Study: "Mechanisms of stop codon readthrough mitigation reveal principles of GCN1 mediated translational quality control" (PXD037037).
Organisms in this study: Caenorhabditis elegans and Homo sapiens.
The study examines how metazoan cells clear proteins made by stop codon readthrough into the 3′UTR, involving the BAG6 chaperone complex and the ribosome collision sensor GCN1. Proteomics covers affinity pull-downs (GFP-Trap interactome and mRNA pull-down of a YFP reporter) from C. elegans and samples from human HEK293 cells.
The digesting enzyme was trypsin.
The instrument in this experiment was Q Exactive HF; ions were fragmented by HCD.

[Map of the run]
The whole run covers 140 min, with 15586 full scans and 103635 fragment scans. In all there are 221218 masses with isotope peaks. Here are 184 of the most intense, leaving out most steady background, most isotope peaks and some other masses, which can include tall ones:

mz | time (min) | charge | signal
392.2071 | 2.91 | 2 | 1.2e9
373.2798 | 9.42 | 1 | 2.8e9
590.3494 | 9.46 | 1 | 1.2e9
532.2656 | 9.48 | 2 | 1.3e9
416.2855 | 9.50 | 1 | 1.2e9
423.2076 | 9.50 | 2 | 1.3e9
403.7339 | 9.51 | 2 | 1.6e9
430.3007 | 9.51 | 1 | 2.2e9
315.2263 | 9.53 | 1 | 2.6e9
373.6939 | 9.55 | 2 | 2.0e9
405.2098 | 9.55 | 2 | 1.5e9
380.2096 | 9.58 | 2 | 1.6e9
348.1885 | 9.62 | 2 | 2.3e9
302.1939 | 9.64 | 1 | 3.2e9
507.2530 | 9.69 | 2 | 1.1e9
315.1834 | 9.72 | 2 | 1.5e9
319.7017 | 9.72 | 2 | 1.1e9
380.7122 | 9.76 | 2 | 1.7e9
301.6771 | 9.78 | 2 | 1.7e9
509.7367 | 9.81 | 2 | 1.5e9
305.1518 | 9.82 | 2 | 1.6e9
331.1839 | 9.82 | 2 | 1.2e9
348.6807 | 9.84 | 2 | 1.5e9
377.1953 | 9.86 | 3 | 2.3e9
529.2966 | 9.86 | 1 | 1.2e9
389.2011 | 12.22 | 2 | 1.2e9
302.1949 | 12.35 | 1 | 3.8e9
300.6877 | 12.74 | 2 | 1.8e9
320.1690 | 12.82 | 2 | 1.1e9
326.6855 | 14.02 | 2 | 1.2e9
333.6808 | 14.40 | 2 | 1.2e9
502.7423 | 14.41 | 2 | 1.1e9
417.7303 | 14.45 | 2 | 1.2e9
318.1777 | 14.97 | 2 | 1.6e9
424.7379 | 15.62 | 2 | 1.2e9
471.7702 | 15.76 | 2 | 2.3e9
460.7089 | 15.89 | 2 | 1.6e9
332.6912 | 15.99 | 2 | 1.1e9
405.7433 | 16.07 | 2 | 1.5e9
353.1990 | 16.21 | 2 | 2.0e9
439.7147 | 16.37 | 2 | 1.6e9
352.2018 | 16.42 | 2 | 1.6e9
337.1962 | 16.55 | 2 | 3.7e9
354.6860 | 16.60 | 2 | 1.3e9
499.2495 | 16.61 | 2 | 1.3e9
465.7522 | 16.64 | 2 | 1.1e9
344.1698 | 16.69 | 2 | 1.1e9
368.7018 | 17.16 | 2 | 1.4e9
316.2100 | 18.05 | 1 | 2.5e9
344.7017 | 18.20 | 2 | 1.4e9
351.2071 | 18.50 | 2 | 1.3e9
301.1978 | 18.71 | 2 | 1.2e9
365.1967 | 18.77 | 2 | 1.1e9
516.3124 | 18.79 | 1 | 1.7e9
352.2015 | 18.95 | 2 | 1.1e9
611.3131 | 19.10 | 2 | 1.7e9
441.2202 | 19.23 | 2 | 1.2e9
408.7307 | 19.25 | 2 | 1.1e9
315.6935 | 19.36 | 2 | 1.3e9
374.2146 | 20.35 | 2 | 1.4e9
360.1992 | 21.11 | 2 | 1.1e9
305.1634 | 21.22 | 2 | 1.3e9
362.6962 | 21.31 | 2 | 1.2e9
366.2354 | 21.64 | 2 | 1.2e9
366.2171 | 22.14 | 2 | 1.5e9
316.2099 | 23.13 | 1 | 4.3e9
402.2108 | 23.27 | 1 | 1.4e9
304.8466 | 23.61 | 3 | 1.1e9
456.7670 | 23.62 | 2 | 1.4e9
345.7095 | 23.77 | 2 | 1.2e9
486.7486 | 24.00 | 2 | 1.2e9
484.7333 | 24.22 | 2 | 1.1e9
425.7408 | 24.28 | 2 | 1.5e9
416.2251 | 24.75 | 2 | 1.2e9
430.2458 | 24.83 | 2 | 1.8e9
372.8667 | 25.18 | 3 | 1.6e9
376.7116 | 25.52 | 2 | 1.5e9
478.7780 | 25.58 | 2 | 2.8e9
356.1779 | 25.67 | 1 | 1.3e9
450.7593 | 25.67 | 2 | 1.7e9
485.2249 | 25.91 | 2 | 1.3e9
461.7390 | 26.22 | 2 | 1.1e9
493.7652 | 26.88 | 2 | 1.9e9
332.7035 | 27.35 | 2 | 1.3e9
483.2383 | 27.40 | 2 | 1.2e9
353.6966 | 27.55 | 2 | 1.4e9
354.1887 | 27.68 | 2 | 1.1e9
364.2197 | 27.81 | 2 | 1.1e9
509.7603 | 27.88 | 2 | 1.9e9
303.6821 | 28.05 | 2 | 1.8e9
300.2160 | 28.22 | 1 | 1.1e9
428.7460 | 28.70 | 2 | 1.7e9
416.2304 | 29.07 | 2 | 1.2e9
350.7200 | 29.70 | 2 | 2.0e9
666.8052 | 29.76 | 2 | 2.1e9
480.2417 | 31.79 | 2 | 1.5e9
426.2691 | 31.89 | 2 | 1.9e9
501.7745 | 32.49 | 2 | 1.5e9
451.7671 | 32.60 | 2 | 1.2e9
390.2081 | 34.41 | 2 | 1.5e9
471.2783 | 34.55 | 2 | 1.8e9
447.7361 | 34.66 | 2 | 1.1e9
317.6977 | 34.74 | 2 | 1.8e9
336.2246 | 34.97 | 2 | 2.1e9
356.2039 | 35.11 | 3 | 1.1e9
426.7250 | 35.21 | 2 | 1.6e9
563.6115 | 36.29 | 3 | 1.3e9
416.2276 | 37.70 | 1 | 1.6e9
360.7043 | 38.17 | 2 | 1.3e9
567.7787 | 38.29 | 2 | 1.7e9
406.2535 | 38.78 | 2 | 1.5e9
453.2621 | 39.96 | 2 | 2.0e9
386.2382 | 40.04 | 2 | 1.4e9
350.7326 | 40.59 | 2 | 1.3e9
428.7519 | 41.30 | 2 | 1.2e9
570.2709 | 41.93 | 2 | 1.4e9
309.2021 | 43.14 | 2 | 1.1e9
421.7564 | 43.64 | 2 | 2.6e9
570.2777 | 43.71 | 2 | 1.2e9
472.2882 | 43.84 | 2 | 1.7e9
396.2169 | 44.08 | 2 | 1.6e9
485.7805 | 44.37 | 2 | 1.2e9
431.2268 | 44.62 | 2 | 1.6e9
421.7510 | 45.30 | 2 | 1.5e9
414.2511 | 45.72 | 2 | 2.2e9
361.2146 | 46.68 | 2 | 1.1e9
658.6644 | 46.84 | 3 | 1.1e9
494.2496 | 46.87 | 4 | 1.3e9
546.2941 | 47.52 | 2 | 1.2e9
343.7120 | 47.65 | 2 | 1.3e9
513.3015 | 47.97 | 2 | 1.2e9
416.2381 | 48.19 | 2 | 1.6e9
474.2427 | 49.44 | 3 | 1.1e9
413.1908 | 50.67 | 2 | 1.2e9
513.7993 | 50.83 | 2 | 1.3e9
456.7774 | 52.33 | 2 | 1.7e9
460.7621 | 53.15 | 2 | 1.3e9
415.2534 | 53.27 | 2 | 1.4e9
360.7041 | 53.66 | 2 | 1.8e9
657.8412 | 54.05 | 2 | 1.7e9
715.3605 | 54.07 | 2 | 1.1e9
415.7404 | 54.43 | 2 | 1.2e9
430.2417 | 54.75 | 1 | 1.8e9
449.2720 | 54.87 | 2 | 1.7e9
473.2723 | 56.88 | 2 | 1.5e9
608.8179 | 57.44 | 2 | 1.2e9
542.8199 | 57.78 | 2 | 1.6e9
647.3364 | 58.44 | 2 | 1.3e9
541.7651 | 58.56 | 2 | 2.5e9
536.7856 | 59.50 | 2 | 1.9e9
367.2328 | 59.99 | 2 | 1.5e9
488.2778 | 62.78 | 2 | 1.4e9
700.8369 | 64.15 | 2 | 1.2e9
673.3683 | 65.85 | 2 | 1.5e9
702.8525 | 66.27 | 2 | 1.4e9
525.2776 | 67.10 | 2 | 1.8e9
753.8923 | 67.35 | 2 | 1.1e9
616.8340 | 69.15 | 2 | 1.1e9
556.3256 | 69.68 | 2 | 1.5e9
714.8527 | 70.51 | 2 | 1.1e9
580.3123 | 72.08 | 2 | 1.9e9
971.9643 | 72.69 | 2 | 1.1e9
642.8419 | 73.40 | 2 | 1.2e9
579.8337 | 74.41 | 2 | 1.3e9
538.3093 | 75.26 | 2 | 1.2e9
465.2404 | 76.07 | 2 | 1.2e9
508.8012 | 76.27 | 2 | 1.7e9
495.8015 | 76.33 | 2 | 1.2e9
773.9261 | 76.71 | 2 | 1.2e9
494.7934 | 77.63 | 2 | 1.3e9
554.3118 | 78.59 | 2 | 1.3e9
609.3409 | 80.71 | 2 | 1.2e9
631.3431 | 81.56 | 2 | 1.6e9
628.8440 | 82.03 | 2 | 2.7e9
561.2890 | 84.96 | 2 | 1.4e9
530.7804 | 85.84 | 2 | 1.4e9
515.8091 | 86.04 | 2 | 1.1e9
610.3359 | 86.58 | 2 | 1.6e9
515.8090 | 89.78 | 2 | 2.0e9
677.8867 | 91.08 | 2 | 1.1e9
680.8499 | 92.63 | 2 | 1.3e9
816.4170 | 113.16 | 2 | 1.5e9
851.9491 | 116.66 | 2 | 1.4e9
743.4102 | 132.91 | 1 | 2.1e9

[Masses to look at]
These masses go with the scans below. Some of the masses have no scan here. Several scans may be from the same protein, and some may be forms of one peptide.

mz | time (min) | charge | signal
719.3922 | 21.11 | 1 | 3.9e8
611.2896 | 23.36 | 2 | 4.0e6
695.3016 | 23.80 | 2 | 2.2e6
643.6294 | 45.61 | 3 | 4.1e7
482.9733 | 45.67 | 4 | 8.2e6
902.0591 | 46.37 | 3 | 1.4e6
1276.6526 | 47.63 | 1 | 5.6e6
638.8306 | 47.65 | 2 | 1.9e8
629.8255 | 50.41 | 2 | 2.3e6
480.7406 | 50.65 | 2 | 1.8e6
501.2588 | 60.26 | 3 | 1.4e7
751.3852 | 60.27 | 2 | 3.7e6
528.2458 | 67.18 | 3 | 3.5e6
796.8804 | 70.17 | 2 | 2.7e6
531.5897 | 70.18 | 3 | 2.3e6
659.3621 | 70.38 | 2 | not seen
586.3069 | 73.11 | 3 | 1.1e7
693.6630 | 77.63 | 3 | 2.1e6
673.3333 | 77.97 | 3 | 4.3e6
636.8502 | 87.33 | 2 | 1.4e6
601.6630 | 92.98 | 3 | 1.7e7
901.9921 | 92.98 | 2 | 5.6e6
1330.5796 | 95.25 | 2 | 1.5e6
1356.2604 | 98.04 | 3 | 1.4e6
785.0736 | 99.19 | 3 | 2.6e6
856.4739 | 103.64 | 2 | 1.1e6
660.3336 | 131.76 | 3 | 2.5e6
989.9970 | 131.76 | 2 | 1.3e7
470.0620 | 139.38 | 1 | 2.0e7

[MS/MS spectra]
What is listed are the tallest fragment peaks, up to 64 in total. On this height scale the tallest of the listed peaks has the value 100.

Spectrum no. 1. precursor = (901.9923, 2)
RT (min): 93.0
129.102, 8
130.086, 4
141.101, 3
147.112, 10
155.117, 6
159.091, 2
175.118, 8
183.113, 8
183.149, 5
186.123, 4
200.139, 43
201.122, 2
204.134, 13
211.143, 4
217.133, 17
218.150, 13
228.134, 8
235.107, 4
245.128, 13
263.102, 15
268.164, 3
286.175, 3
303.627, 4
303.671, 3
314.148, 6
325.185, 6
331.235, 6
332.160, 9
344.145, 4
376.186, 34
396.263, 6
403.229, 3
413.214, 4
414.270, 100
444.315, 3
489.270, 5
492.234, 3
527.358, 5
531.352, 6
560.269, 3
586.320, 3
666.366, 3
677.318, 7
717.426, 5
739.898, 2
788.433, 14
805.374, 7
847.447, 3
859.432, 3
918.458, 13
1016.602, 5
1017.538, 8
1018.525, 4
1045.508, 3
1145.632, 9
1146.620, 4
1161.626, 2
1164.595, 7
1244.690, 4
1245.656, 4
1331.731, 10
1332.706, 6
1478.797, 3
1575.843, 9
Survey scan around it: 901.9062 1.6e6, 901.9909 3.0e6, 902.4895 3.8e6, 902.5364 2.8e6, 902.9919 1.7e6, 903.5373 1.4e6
Explained peaks:
147.112  y1
218.150  y2
331.235  y3
444.315  y4
531.352  y5
717.426  y6
1016.602  y8
1145.632  y9
1244.690  y10
1331.731  y11
666.366  y11++
1478.797  y12
739.898  y12++
1575.843  y13
788.433  y13++
228.134  b2
325.185  b3
129.102  y1-H2O
130.086  y1-NH3
201.122  y2-NH3
200.139  a2
314.148  internal-PFS-H2O
332.160  internal-PFS
560.269  internal-PFSVE
159.091  imm(W)
Ranking: {"NLPFSVENK[+57.0215]WSLLAK": "likely, 75%"}
From: Cytochrome c oxidase subunit 7C, mitochondrial (COX7C, P15954, Homo sapiens), if the peptide is right

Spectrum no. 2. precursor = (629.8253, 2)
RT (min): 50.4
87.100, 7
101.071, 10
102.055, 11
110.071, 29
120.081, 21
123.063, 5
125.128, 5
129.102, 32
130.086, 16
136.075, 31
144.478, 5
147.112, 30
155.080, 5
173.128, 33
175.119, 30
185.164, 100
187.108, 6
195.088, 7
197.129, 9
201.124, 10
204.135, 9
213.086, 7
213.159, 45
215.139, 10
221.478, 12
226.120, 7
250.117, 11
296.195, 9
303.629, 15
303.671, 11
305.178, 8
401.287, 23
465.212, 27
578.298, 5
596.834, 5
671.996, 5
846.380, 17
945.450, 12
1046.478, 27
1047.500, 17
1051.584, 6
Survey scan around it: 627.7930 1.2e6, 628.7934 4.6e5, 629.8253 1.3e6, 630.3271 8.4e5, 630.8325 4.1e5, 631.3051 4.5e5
Explained peaks:
147.112  y1
204.135  y2
305.178  y3
465.212  y4
578.298  y5
846.380  y8
945.450  y9
1046.478  y10
213.159  b2
129.102  y1-H2O
130.086  y1-NH3
187.108  y2-NH3
296.195  b3-H2O
185.164  a2
173.128  internal-TV-CO
197.129  internal-IT-H2O
201.124  internal-TV
215.139  internal-IT
Ranking: {"VITVD[-18.0106]GNIC[+57.0215]TGK": "probable, 85%"}
From: NADH dehydrogenase [ubiquinone] 1 alpha subcomplex subunit 10, mitochondrial (NDUFA10, O95299, Homo sapiens)

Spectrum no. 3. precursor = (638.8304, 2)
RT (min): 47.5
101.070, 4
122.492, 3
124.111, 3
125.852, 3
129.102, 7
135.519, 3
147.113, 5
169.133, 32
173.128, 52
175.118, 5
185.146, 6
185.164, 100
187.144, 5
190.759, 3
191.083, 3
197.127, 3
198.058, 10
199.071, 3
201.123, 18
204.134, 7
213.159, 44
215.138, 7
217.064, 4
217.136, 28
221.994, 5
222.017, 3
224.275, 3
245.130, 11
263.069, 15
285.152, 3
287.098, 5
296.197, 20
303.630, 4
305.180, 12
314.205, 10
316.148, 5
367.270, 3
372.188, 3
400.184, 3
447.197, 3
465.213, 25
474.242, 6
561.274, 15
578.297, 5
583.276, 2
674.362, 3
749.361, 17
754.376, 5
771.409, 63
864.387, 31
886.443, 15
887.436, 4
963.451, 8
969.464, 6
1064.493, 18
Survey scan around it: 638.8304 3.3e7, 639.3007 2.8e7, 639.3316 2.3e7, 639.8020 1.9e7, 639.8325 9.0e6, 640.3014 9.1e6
Compared with scan 2, the neutral mass is about 18.01 Da heavier. Recurring here: that scan's b2, y1, y2, y3, y4 and y5. Moved by the same mass: that scan's y8 to 864.387, y9 to 963.451, y10 to 1064.493.
Explained peaks:
147.113  y1
204.134  y2
305.180  y3
465.213  y4
578.297  y5
749.361  y7
864.387  y8
963.451  y9
1064.493  y10
213.159  b2
314.205  b3
129.102  y1-H2O
447.197  y4-H2O
561.274  y5-NH3
296.197  b3-H2O
185.164  a2
173.128  internal-TV-CO
187.144  internal-IT-CO
197.127  internal-IT-H2O
201.123  internal-TV
215.138  internal-IT
287.098  internal-DGN
316.148  internal-TVD
400.184  internal-DGNI
Ranking: {"VITVDGNIC[+57.0215]TGK": "confident, 99%"}
From: NADH dehydrogenase [ubiquinone] 1 alpha subcomplex subunit 10, mitochondrial (NDUFA10, O95299, Homo sapiens)

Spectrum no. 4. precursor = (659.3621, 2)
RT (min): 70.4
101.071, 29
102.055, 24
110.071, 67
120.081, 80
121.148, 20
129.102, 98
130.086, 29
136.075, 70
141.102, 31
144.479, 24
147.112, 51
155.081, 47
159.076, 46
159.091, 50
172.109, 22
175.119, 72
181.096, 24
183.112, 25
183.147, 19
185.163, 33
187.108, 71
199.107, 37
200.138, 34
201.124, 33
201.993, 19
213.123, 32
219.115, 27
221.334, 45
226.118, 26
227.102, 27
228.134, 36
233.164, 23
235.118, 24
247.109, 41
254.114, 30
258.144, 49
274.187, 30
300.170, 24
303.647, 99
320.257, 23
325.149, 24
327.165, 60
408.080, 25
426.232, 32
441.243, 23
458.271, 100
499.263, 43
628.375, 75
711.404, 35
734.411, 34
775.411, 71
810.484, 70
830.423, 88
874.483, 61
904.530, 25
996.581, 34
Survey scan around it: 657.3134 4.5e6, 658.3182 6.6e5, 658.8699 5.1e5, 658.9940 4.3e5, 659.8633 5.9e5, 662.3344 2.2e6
Explained peaks:
175.119  y1
274.187  y2
458.271  y4
628.375  y6
775.411  y7
874.483  y8
159.076  b2
258.144  b3
441.243  y4-NH3
810.484  y8-CH4SO
996.581  y10-CH4SO
327.165  b4-H2O
426.232  b5-H2O
Ranking: {"TGVSVVM[+15.9949]GIPSVR": "confident, 99%"}
From: Alpha-1,3-mannosyl-glycoprotein 4-beta-N-acetylglucosaminyltransferase B (MGAT4B, Q9UQ53, Homo sapiens)

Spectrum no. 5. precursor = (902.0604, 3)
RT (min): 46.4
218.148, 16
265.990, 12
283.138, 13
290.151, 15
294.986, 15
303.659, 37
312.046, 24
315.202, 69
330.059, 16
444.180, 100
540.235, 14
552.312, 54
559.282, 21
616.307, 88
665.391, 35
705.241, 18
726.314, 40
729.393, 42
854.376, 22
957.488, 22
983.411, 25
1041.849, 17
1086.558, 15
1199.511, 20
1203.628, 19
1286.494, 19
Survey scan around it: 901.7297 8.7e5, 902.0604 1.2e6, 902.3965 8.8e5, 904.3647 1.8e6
Explained peaks:
218.148  y2
315.202  y3
559.282  y5
616.307  y6
729.393  y7
957.488  y9
1086.558  y10
444.180  b4
726.314  b7
854.376  b8
983.411  b9
1199.511  b11
1286.494  b12
552.312  y6-CH4SO
665.391  y7-CH4SO
283.138  internal-PGQ
540.235  internal-PGQQE
Ranking: {"GRDDPGQQETDSSEDEDIIGPM[+15.9949]PAK via the M+1 peak": "probable, 95%"}
From: GPALPP motifs-containing protein 1 (GPALPP1, Q8IXQ4, Homo sapiens)

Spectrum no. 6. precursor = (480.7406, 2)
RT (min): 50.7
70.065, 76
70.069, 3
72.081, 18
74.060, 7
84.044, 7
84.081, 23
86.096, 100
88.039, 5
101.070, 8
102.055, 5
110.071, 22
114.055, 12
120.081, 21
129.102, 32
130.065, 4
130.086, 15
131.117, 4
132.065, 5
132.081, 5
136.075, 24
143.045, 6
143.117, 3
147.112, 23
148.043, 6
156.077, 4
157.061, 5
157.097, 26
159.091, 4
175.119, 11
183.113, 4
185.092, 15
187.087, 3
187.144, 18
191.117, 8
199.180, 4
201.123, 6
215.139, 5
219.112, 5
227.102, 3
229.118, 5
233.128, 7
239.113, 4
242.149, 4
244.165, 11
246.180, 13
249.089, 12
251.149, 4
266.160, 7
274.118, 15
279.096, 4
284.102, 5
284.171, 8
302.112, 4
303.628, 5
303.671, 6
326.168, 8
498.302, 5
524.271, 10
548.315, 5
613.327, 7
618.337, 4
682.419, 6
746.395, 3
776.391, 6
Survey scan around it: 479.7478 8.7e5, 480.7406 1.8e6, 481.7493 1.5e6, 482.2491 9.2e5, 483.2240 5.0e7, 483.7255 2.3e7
Explained peaks:
147.112  y1
284.171  y2
498.302  y4
613.327  y5
776.391  y6
185.092  b2
129.102  y1-H2O
130.086  y1-NH3
266.160  y2-H2O
157.097  a2
187.144  internal-LT-CO
201.123  internal-DL-CO
215.139  internal-LT
229.118  internal-DL
239.113  internal-TH
279.096  internal-YD
70.065  imm(P)
74.060  imm(T)
84.081  imm(K-NH3)
86.096  imm(L/I)
88.039  imm(D)
110.071  imm(H)
136.075  imm(Y)
Ranking: {"SPYDLTHK": "probable, 85%"}
From: Large ribosomal subunit protein uL16m (MRPL16, Q9NX20, Homo sapiens)

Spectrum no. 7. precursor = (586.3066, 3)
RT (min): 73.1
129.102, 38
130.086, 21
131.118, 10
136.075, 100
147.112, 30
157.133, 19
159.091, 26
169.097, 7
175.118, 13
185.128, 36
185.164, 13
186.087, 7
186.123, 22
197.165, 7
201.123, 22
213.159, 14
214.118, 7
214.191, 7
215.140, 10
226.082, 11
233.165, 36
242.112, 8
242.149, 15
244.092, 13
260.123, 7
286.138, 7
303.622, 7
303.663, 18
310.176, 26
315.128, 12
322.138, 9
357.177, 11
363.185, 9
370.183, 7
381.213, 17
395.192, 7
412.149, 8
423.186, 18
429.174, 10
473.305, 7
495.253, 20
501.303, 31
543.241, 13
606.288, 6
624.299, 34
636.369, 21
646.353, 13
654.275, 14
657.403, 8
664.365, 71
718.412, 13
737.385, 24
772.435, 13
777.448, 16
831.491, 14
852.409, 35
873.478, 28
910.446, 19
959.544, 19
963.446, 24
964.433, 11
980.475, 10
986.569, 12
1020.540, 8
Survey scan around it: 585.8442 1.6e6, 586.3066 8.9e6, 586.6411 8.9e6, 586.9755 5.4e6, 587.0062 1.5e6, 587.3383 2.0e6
Explained peaks:
147.112  y1
310.176  y2
381.213  y3
495.253  y4
624.299  y5
737.385  y6
852.409  y7
980.475  y8
501.303  b5
664.365  b6
777.448  b7
1020.540  b9
129.102  y1-H2O
130.086  y1-NH3
606.288  y5-H2O
963.446  y8-NH3
242.149  b5-H2O++
646.353  b6-H2O
214.191  a2
473.305  a5
636.369  a6
186.087  internal-NA
215.140  internal-IT
242.112  internal-TSA-H2O
244.092  internal-QD
260.123  internal-TSA
315.128  internal-ENA
322.138  internal-SAY
357.177  internal-LQD
423.186  internal-TSAY
136.075  imm(Y)
Ranking: {"KITSAYLQDIENAYK": "confident, 99%"}
From: NADH dehydrogenase [ubiquinone] 1 alpha subcomplex subunit 10, mitochondrial (NDUFA10, O95299, Homo sapiens)

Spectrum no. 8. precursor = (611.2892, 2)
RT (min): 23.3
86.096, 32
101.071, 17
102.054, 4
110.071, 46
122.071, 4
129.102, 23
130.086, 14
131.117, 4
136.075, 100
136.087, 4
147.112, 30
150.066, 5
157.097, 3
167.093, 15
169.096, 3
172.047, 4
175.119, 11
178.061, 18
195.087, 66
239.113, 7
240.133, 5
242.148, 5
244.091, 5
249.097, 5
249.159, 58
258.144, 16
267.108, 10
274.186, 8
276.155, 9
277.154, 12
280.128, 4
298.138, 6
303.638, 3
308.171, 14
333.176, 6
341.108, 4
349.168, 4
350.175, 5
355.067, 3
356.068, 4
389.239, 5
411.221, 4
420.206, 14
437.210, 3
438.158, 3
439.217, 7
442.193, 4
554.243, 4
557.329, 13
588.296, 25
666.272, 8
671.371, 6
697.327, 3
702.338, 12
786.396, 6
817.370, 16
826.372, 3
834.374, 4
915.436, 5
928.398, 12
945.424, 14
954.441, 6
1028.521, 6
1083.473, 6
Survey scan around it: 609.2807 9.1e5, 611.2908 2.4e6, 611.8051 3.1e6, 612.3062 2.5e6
Explained peaks:
147.112  y1
276.155  y2
333.176  y3
420.206  y4
588.296  y6
702.338  y7
817.370  y8
945.424  y9
277.154  b2
129.102  y1-H2O
130.086  y1-NH3
258.144  y2-H2O
249.159  a2
169.096  internal-PA
242.148  internal-LQ
244.091  internal-QD
442.193  internal-PASGE
86.096  imm(L/I)
101.071  imm(Q)
102.054  imm(E)
136.075  imm(Y)
Ranking: {"YLQDNPASGEK": "confident, 99%"}
From: Lanosterol 14-alpha demethylase (CYP51A1, Q16850, Homo sapiens)

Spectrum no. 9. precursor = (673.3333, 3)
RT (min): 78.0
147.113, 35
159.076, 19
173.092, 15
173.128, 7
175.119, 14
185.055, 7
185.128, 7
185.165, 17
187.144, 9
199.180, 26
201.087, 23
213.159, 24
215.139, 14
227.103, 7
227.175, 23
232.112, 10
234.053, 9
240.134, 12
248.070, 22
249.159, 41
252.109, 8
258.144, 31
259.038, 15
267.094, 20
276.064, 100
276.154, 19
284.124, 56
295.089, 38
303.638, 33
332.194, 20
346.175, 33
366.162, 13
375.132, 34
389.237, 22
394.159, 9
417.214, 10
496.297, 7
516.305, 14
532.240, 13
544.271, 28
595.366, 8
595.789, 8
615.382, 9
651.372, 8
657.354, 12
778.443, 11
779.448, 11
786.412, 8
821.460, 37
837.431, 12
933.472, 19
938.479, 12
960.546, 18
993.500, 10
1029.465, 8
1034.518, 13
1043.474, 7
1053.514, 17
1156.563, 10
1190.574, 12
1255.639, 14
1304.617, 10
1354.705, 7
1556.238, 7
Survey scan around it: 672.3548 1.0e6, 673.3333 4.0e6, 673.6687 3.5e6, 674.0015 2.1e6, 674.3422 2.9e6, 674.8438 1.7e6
Explained peaks:
147.113  y1
276.154  y2
389.237  y3
651.372  y5
837.431  y7
938.479  y8
1053.514  y9
1190.574  y10
595.789  y10++
1304.617  y11
276.064  b2
375.132  b3
258.144  y2-H2O
532.240  b9-NH3++
248.070  a2
Ranking: {"DC[+57.0215]VLIINHDTGEYVLEK": "confident, 99%"}
From: ELL-associated factor 1 (EAF1, Q96JC9, Homo sapiens)

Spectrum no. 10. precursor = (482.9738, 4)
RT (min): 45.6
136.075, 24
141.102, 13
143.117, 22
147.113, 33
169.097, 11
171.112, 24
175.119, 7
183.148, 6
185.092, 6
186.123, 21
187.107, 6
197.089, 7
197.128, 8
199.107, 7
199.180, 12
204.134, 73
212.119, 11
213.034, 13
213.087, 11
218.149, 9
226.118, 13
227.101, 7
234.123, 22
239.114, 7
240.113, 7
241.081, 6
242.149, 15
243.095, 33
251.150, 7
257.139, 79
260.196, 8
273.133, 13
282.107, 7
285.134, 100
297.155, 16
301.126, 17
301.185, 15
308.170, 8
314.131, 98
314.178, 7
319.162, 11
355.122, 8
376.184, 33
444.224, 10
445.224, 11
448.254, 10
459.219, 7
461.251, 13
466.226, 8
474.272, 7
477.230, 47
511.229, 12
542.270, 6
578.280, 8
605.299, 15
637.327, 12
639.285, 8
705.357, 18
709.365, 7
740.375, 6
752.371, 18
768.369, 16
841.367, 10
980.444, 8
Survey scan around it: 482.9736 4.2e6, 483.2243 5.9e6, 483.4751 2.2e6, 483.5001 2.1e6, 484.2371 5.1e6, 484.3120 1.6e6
Explained peaks:
147.113  y1
204.134  y2
319.162  y3
376.184  y4
477.230  y5
578.280  y6
285.134  b2
511.229  b4
639.285  b6
752.371  b7
186.123  y2-H2O
187.107  y2-NH3
459.219  y5-H2O
257.139  a2
143.117  internal-GI-CO
171.112  internal-GI
185.092  internal-PD-CO
199.107  internal-PE-CO
213.087  internal-PD
227.101  internal-PE
242.149  internal-AGI
251.150  internal-IH
308.170  internal-GIH
605.299  internal-PEAGIH
136.075  imm(Y)
Ranking: {"HFPEAGIHYPDSTTGDGK": "confident, 99%"}
From: NADH dehydrogenase [ubiquinone] 1 alpha subcomplex subunit 10, mitochondrial (NDUFA10, O95299, Homo sapiens)

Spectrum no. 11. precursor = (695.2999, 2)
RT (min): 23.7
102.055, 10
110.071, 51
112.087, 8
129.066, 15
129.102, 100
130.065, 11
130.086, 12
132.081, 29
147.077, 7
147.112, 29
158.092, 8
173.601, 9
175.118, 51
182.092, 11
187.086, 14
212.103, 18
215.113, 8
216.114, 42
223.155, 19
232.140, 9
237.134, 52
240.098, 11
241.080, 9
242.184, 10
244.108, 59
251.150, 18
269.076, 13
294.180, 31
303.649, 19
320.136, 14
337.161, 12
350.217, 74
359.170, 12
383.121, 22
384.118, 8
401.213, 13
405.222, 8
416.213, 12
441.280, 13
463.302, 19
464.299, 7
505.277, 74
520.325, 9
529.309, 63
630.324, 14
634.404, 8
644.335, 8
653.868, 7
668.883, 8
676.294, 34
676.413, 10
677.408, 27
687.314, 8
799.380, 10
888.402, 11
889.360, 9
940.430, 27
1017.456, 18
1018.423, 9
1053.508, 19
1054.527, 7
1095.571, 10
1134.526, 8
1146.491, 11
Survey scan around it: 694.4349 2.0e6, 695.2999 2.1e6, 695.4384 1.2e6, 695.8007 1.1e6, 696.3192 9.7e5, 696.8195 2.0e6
Explained peaks:
147.112  y1
529.309  y4
644.335  y5
888.402  y7
1017.456  y8
1146.491  y9
244.108  b2
129.102  y1-H2O
130.086  y1-NH3
216.114  a2
102.055  imm(E)
112.087  imm(R-NH3)
Ranking: {"GWEEDEDPERK": "confident, 99%"}
From: U4/U6.U5 tri-snRNP-associated protein 1 (SART1, O43290, Homo sapiens)

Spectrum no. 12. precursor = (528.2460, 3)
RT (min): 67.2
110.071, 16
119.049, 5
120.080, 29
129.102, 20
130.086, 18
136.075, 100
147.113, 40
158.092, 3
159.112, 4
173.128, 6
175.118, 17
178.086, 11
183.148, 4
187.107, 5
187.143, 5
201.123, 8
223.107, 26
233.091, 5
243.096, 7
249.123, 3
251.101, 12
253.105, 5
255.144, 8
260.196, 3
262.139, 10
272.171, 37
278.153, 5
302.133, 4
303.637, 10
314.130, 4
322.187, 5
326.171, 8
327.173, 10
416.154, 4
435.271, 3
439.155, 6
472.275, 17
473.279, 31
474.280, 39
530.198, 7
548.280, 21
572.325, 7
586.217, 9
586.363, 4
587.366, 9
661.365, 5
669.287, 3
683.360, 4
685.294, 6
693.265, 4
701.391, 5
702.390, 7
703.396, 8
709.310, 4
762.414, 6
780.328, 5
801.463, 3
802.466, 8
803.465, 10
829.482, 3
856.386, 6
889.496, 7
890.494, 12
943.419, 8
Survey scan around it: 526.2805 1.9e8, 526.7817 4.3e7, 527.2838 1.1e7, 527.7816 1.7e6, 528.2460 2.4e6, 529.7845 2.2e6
Explained peaks:
175.118  y1
272.171  y2
548.280  y4
661.365  y5
762.414  y6
416.154  b3
530.198  b4
693.265  b5
158.092  y1-NH3
255.144  y2-NH3
251.101  a2
110.071  imm(H)
120.080  imm(F)
136.075  imm(Y)
Ranking: {"DYHNYQTLFEPR": "confident, 99%"}
From: FMR1-interacting protein NUFIP1 (NUFIP1, Q9UHK0, Homo sapiens)

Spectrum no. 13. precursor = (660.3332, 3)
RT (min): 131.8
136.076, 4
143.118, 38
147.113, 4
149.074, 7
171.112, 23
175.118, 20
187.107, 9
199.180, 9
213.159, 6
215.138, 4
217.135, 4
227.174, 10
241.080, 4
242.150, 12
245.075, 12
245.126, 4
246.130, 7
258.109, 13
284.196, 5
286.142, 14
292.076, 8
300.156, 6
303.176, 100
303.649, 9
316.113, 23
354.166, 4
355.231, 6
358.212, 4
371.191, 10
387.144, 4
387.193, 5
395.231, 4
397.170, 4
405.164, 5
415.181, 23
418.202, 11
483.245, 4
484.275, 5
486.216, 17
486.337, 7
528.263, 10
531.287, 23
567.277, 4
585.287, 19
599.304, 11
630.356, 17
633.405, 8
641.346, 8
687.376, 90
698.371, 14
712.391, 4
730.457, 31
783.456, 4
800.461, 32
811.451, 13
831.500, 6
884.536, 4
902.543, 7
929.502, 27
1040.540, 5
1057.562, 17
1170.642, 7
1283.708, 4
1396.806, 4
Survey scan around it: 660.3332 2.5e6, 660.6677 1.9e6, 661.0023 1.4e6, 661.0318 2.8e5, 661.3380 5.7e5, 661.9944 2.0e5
Explained peaks:
175.118  y1
486.337  y4
633.405  y5
730.457  y6
831.500  y7
902.543  y8
292.076  b2
405.164  b3
884.536  y8-H2O
136.076  imm(Y)
Ranking: {"MC[+57.0215]LYFGSAFATPFLVVR": "probable, 90%"}
From: Cytochrome c oxidase subunit 7C, mitochondrial (COX7C, P15954, Homo sapiens)
Likely also present: AVDEAVILLQEIGVLDQR (3+), giving b2 171.112, y2 303.176, b4 415.181, y3 418.202, b5 486.216, y4 531.287, b6 585.287, y5 630.356, y6 687.376, b7 698.371, y7 800.461, b8 811.451, y8 929.502, y9 1057.562, y10 1170.642, y12 1396.806

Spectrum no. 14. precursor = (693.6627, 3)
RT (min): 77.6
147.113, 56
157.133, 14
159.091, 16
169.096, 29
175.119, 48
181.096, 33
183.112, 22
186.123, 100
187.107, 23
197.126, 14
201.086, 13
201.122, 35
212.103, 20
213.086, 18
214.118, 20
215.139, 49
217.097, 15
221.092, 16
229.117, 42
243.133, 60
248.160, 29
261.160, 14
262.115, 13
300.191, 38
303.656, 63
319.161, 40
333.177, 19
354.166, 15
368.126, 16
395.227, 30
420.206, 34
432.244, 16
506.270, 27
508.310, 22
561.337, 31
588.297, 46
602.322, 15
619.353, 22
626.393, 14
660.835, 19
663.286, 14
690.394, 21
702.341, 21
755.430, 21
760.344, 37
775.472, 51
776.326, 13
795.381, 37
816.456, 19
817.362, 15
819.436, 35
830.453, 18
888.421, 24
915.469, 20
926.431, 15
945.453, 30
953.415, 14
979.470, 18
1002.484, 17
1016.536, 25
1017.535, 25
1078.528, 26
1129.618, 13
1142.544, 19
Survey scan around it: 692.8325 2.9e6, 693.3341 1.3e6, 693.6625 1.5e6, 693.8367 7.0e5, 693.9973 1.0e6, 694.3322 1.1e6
Compared with scan 8, the neutral mass is about 857.40 Da heavier. Shared peaks include scan 8's y1, y3, y4, y6, y7 and y8.
Explained peaks:
147.113  y1
333.177  y3
420.206  y4
588.297  y6
702.341  y7
817.362  y8
795.381  y14++
229.117  b2
201.122  a2
Ranking: {"LDFNPDRYLQDNPASGEK": "probable, 90%"}
From: Lanosterol 14-alpha demethylase (CYP51A1, Q16850, Homo sapiens)

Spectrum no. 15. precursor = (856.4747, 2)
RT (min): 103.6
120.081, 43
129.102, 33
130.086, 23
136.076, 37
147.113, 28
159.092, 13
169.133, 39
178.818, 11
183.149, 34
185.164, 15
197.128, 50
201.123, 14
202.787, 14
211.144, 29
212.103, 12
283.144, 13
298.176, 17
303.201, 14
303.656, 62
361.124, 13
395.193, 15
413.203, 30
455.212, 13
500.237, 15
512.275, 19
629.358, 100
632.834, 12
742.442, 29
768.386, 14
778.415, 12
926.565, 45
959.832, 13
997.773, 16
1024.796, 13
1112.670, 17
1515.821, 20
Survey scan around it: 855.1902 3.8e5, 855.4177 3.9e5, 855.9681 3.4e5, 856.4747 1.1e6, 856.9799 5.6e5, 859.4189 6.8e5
Explained peaks:
147.113  y1
303.201  y3
629.358  y7
742.442  y8
926.565  y10
197.128  b2
512.275  b5
129.102  y1-H2O
130.086  y1-NH3
169.133  a2
183.149  internal-PL-CO
201.123  internal-LS
211.144  internal-PL
298.176  internal-PLS
413.203  internal-PLSD
500.237  internal-PLSDS
159.092  imm(W)
Ranking: {"VPLSDSWALLPASAGVK via the M+1 peak": "probable, 90%"}
From: Large ribosomal subunit protein uL16m (MRPL16, Q9NX20, Homo sapiens)

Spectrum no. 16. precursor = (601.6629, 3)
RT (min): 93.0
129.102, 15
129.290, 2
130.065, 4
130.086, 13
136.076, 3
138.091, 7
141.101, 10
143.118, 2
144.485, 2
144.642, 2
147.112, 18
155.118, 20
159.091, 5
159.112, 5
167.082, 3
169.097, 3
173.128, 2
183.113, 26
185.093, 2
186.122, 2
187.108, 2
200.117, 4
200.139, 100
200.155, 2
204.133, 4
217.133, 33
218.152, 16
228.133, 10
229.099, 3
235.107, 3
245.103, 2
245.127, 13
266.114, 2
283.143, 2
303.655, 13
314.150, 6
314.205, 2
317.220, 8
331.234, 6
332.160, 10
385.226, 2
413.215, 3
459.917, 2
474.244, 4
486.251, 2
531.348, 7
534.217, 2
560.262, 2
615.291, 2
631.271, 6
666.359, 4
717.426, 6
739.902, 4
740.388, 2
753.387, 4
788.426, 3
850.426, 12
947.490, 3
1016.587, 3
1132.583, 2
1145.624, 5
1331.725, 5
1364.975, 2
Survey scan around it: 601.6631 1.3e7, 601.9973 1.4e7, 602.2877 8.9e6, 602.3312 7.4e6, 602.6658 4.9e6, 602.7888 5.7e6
Explained peaks:
147.112  y1
218.152  y2
331.234  y3
531.348  y5
717.426  y6
1016.587  y8
1145.624  y9
1331.725  y11
739.902  y12++
788.426  y13++
228.133  b2
129.102  y1-H2O
130.086  y1-NH3
314.205  y3-NH3
200.139  a2
159.112  internal-SV-CO
169.097  internal-SV-H2O
187.108  internal-SV
217.133  internal-PF-CO
235.107  internal-FS
245.127  internal-PF
314.150  internal-PFS-H2O
332.160  internal-PFS
615.291  internal-ENK[+57.0215]W
159.091  imm(W)
Ranking: {"NLPFSVENK[+57.0215]WSLLAK": "likely, 75%"}
From: Cytochrome c oxidase subunit 7C, mitochondrial (COX7C, P15954, Homo sapiens), if the peptide is right

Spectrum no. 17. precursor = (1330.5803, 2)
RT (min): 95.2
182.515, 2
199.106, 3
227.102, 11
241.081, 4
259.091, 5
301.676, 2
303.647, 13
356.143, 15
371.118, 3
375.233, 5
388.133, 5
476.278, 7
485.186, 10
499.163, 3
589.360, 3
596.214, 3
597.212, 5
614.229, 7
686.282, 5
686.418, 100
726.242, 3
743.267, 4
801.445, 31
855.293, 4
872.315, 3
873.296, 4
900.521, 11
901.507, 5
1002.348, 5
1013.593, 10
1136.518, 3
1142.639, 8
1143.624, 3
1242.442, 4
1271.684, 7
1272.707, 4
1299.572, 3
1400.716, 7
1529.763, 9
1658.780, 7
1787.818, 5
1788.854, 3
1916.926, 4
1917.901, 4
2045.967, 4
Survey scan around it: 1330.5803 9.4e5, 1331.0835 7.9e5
Explained peaks:
375.233  y3
476.278  y4
589.360  y5
686.418  y6
801.445  y7
900.521  y8
1013.593  y9
1142.639  y10
1271.684  y11
1400.716  y12
1529.763  y13
1658.780  y14
1916.926  y16
2045.967  y17
1136.518  y19++
873.296  b8
1002.348  b9
371.118  b4-H2O
597.212  b6-H2O
855.293  b8-H2O
1242.442  b11-H2O
199.106  internal-PE-CO
227.102  internal-PE
241.081  internal-EE-H2O
259.091  internal-EE
356.143  internal-PEE
388.133  internal-EEE
485.186  internal-PEEE
614.229  internal-PEEEE
743.267  internal-PEEEEE
Ranking: {"ESGDPEEEEEEEEELVDPLTTVR": "confident, 99%"}
From: Cytochrome b-c1 complex subunit 6, mitochondrial (UQCRH, P07919, Homo sapiens) (or a close relative)

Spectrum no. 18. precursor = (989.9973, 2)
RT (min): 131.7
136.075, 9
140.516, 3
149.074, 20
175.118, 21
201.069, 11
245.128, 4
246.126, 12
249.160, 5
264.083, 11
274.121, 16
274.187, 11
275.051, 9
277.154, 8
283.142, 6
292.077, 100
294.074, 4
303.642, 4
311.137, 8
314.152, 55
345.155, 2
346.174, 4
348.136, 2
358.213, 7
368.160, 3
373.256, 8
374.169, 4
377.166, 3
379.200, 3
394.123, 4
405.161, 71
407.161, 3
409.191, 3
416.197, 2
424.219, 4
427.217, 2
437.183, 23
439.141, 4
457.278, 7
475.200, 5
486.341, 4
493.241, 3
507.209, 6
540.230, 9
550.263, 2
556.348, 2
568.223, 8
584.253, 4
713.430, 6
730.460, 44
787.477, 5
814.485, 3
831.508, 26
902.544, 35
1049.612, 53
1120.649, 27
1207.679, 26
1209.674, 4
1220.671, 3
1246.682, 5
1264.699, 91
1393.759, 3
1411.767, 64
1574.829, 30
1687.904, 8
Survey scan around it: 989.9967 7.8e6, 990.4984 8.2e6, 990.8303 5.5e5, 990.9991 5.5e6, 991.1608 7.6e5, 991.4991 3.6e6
The same neutral mass as scan 13, at another charge and at about the same time. The peaks in common include that scan's b2, b3, y1, y4, y6, y7 and y8.
Explained peaks:
175.118  y1
274.187  y2
373.256  y3
486.341  y4
730.460  y6
831.508  y7
902.544  y8
1049.612  y9
1120.649  y10
1207.679  y11
1264.699  y12
1411.767  y13
1574.829  y14
1687.904  y15
292.077  b2
405.161  b3
568.223  b4
713.430  y6-NH3
814.485  y7-NH3
1246.682  y12-H2O
1393.759  y13-H2O
264.083  a2
377.166  a3
540.230  a4
245.128  internal-PF
246.126  internal-C[+57.0215]L-CO
249.160  internal-LY-CO
274.121  internal-C[+57.0215]L
277.154  internal-LY
283.142  internal-YF-CO
311.137  internal-YF
346.174  internal-TPF
358.213  internal-PFL
368.160  internal-YFG
424.219  internal-LYF
437.183  internal-C[+57.0215]LY
457.278  internal-PFLV
556.348  internal-PFLVV
584.253  internal-C[+57.0215]LYF
136.075  imm(Y)
Ranking: {"MC[+57.0215]LYFGSAFATPFLVVR": "confident, 99%"}
From: Cytochrome c oxidase subunit 7C, mitochondrial (COX7C, P15954, Homo sapiens)

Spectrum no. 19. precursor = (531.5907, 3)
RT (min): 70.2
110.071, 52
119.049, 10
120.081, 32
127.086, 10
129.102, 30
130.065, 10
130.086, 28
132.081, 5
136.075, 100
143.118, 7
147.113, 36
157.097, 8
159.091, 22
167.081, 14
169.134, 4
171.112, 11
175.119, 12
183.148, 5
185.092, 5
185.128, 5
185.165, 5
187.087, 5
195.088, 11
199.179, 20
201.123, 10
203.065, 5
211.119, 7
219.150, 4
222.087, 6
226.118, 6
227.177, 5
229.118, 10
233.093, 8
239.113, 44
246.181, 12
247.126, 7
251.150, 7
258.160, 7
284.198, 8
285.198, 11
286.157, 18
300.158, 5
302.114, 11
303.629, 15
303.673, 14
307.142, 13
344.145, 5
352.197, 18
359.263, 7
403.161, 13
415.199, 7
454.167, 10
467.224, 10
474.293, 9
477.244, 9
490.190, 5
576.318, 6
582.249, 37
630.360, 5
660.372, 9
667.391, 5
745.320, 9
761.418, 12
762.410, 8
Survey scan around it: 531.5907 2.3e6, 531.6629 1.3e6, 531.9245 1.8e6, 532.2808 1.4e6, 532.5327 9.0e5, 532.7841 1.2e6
Explained peaks:
147.113  y1
246.181  y2
359.263  y3
474.293  y4
660.372  y5
761.418  y6
239.113  b2
352.197  b3
467.224  b4
582.249  b5
745.320  b6
129.102  y1-H2O
130.086  y1-NH3
211.119  a2
201.123  internal-ID-CO
229.118  internal-ID
251.150  internal-HI
302.114  internal-WD
344.145  internal-IDD
403.161  internal-TWD
415.199  internal-WDI
490.190  internal-STWD
110.071  imm(H)
136.075  imm(Y)
159.091  imm(W)
Ranking: {"THIDDYSTWDIVK": "confident, 99%"}
From: Palmitoyltransferase ZDHHC17 (ZDHHC17, Q8IUH5, Homo sapiens)

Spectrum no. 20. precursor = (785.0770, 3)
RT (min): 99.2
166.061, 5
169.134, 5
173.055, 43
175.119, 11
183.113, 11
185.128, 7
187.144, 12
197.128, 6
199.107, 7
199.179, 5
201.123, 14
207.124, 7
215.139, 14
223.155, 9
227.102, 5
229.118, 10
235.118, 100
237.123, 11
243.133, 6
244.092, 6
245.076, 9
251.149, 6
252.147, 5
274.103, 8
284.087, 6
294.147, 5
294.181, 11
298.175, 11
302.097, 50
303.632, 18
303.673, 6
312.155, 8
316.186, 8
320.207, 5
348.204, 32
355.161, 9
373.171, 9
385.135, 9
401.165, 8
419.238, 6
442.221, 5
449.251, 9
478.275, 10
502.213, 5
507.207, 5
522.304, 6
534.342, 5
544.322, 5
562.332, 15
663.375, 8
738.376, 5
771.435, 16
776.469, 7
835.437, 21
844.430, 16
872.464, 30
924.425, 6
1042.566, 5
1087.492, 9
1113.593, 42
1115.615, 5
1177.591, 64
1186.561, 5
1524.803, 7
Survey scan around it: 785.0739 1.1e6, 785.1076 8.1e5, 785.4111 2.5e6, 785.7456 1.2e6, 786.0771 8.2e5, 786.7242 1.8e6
Explained peaks:
294.181  y2
197.128  y3++
738.376  y6
835.437  y7
1177.591  y11
1524.803  y14
173.055  b2
302.097  b3
401.165  b4
502.213  b5
771.435  y7-CH4SO
1113.593  y11-CH4SO
284.087  b3-H2O
274.103  a3
373.171  a4
298.175  internal-TIT-H2O
316.186  internal-TIT
348.204  internal-LPH
449.251  internal-TLPH
Ranking: {"GDEVTITLPHIPGSTPPM[+15.9949]TVFK": "probable, 90%"}
From: ELL-associated factor 1 (EAF1, Q96JC9, Homo sapiens)

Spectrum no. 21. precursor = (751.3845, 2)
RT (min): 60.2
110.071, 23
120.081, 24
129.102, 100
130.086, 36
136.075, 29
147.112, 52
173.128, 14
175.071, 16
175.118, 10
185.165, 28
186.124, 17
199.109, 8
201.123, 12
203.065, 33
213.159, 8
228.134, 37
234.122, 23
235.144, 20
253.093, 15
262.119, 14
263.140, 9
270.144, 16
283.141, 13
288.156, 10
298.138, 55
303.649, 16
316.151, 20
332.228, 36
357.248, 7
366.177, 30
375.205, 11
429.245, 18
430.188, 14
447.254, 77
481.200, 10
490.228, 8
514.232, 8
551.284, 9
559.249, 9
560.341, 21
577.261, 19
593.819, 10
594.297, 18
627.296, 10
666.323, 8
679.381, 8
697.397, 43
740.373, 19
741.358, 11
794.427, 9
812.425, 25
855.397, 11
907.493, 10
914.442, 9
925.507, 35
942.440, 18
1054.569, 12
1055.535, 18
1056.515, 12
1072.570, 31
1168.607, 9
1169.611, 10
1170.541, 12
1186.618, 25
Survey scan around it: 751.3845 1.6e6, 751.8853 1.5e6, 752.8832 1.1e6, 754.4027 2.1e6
Explained peaks:
147.112  y1
332.228  y3
447.254  y4
560.341  y5
697.397  y6
812.425  y7
925.507  y8
1072.570  y9
1186.618  y10
593.819  y10++
203.065  b2
316.151  b3
430.188  b4
577.261  b5
942.440  b8
1170.541  b10
129.102  y1-H2O
130.086  y1-NH3
429.245  y4-H2O
907.493  y8-H2O
1054.569  y9-H2O
1168.607  y10-H2O
298.138  b3-H2O
559.249  b5-H2O
175.071  a2
288.156  a3
173.128  internal-SI-CO
186.124  internal-GK
201.123  internal-SI
228.134  internal-IN
234.122  internal-NF-CO
253.093  internal-DH
262.119  internal-NF
366.177  internal-LDH
375.205  internal-INF
481.200  internal-DHIN[+0.9840]
490.228  internal-NFLD
110.071  imm(H)
120.081  imm(F)
1169.611  y10-H2O iso1
Ranking: {"DSINFLDHIN[+0.9840]GKK": "confident, 99%"}
From: Zinc finger matrin-type protein 2 (ZMAT2, Q96NC0, Homo sapiens)

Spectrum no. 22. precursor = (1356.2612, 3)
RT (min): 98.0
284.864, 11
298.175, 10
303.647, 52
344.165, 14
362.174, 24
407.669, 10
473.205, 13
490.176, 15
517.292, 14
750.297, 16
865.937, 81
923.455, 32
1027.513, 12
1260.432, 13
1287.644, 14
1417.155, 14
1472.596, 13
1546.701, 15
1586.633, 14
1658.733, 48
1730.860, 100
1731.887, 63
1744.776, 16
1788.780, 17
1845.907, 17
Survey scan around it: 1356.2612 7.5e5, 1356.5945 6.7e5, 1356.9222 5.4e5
Explained peaks:
517.292  y4
1730.860  y14
865.937  y14++
1845.907  y15
923.455  y15++
1658.733  y27++
1744.776  y29++
362.174  b3
750.297  b7
298.175  b3-CH4SO
344.165  b3-H2O
473.205  b4-H2O
Ranking: {"M[+15.9949]LTESGDPEEEEEEEEELVDPLTTVREQC[+57.0215]EQLEK via the M+1 peak": "possible, 60%"}
From: Cytochrome b-c1 complex subunit 6, mitochondrial (UQCRH, P07919, Homo sapiens) (or a close relative), if the peptide is right

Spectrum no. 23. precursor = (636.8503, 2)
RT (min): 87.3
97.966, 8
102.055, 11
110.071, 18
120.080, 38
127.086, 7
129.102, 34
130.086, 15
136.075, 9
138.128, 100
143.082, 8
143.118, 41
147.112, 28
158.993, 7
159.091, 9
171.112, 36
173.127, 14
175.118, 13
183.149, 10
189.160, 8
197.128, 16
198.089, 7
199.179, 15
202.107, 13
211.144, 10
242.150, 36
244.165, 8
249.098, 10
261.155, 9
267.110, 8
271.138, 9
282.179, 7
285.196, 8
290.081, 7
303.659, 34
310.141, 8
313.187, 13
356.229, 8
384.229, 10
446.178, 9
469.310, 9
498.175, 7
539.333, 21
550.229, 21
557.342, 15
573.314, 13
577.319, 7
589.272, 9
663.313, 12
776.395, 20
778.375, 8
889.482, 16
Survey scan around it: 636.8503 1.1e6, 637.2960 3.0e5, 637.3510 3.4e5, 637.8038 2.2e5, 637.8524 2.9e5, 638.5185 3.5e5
Explained peaks:
147.112  y1
261.155  y2
550.229  y4
663.313  y5
776.395  y6
889.482  y7
171.112  b2
242.150  b3
313.187  b4
384.229  b5
129.102  y1-H2O
130.086  y1-NH3
143.118  a2
356.229  a5
Ranking: {"GLAAALLLC[+57.0215]Q[+0.9840]NK": "likely, 80%", "GLAAALLLC[+57.0215]QN[+0.9840]K": "unlikely, 15%"}
The fragments leave the site open.
From: U4/U6.U5 tri-snRNP-associated protein 1 (SART1, O43290, Homo sapiens)

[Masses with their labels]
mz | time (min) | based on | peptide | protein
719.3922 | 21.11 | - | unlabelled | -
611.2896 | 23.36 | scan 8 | YLQDNPASGEK | CYP51A1
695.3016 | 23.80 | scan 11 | GWEEDEDPERK | SART1
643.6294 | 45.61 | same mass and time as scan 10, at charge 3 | HFPEAGIHYPDSTTGDGK | NDUFA10
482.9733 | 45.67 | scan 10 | HFPEAGIHYPDSTTGDGK | NDUFA10
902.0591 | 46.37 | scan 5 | GRDDPGQQETDSSEDEDIIGPM[+15.9949]PAK via the M+1 peak | GPALPP1
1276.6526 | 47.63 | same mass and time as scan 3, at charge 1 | VITVDGNIC[+57.0215]TGK | NDUFA10
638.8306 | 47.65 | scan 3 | VITVDGNIC[+57.0215]TGK | NDUFA10
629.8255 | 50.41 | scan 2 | VITVD[-18.0106]GNIC[+57.0215]TGK | NDUFA10
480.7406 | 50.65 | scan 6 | SPYDLTHK | MRPL16
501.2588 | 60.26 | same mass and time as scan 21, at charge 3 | DSINFLDHIN[+0.9840]GKK | ZMAT2
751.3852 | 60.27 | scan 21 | DSINFLDHIN[+0.9840]GKK | ZMAT2
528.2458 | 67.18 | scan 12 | DYHNYQTLFEPR | NUFIP1
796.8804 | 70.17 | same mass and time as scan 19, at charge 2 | THIDDYSTWDIVK | ZDHHC17
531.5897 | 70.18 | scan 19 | THIDDYSTWDIVK | ZDHHC17
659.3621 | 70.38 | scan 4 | TGVSVVM[+15.9949]GIPSVR | MGAT4B
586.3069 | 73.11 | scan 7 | KITSAYLQDIENAYK | NDUFA10
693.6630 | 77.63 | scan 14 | LDFNPDRYLQDNPASGEK | CYP51A1
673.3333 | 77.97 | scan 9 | DC[+57.0215]VLIINHDTGEYVLEK | EAF1
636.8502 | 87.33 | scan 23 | GLAAALLLC[+57.0215]Q[+0.9840]NK (site uncertain) | SART1
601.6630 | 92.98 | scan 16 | NLPFSVENK[+57.0215]WSLLAK (uncertain) | COX7C, if the peptide is right
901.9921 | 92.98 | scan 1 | NLPFSVENK[+57.0215]WSLLAK (uncertain) | COX7C, if the peptide is right
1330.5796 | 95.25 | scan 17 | ESGDPEEEEEEEEELVDPLTTVR | UQCRH (or a close relative)
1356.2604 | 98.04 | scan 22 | M[+15.9949]LTESGDPEEEEEEEEELVDPLTTVREQC[+57.0215]EQLEK via the M+1 peak (uncertain) | UQCRH (or a close relative), if the peptide is right
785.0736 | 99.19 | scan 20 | GDEVTITLPHIPGSTPPM[+15.9949]TVFK | EAF1
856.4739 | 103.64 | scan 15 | VPLSDSWALLPASAGVK via the M+1 peak | MRPL16
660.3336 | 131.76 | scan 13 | MC[+57.0215]LYFGSAFATPFLVVR | COX7C
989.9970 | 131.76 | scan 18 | MC[+57.0215]LYFGSAFATPFLVVR | COX7C
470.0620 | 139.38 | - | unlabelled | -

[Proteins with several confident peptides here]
- Scans 2, 3, 7 and 10: 3 peptides of NADH dehydrogenase [ubiquinone] 1 alpha subcomplex subunit 10, mitochondrial (NDUFA10, O95299, Homo sapiens). These scans cover residues 59-70, 85-102 and 228-242 of its 355 residues.
- Scans 6 and 15: 2 peptides of Large ribosomal subunit protein uL16m (MRPL16, Q9NX20, Homo sapiens). These scans cover residues 15-31 and 231-238 of its 251 residues.
- Scans 8 and 14: 2 peptides of Lanosterol 14-alpha demethylase (CYP51A1, Q16850, Homo sapiens). These scans cover residues 425-442 of its 509 residues.
- Scans 9 and 20: 2 peptides of ELL-associated factor 1 (EAF1, Q96JC9, Homo sapiens). These scans cover residues 55-76 and 85-101 of its 268 residues.
- Scans 11 and 23: 2 peptides of U4/U6.U5 tri-snRNP-associated protein 1 (SART1, O43290, Homo sapiens). These scans cover residues 538-548 and 637-648 of its 800 residues.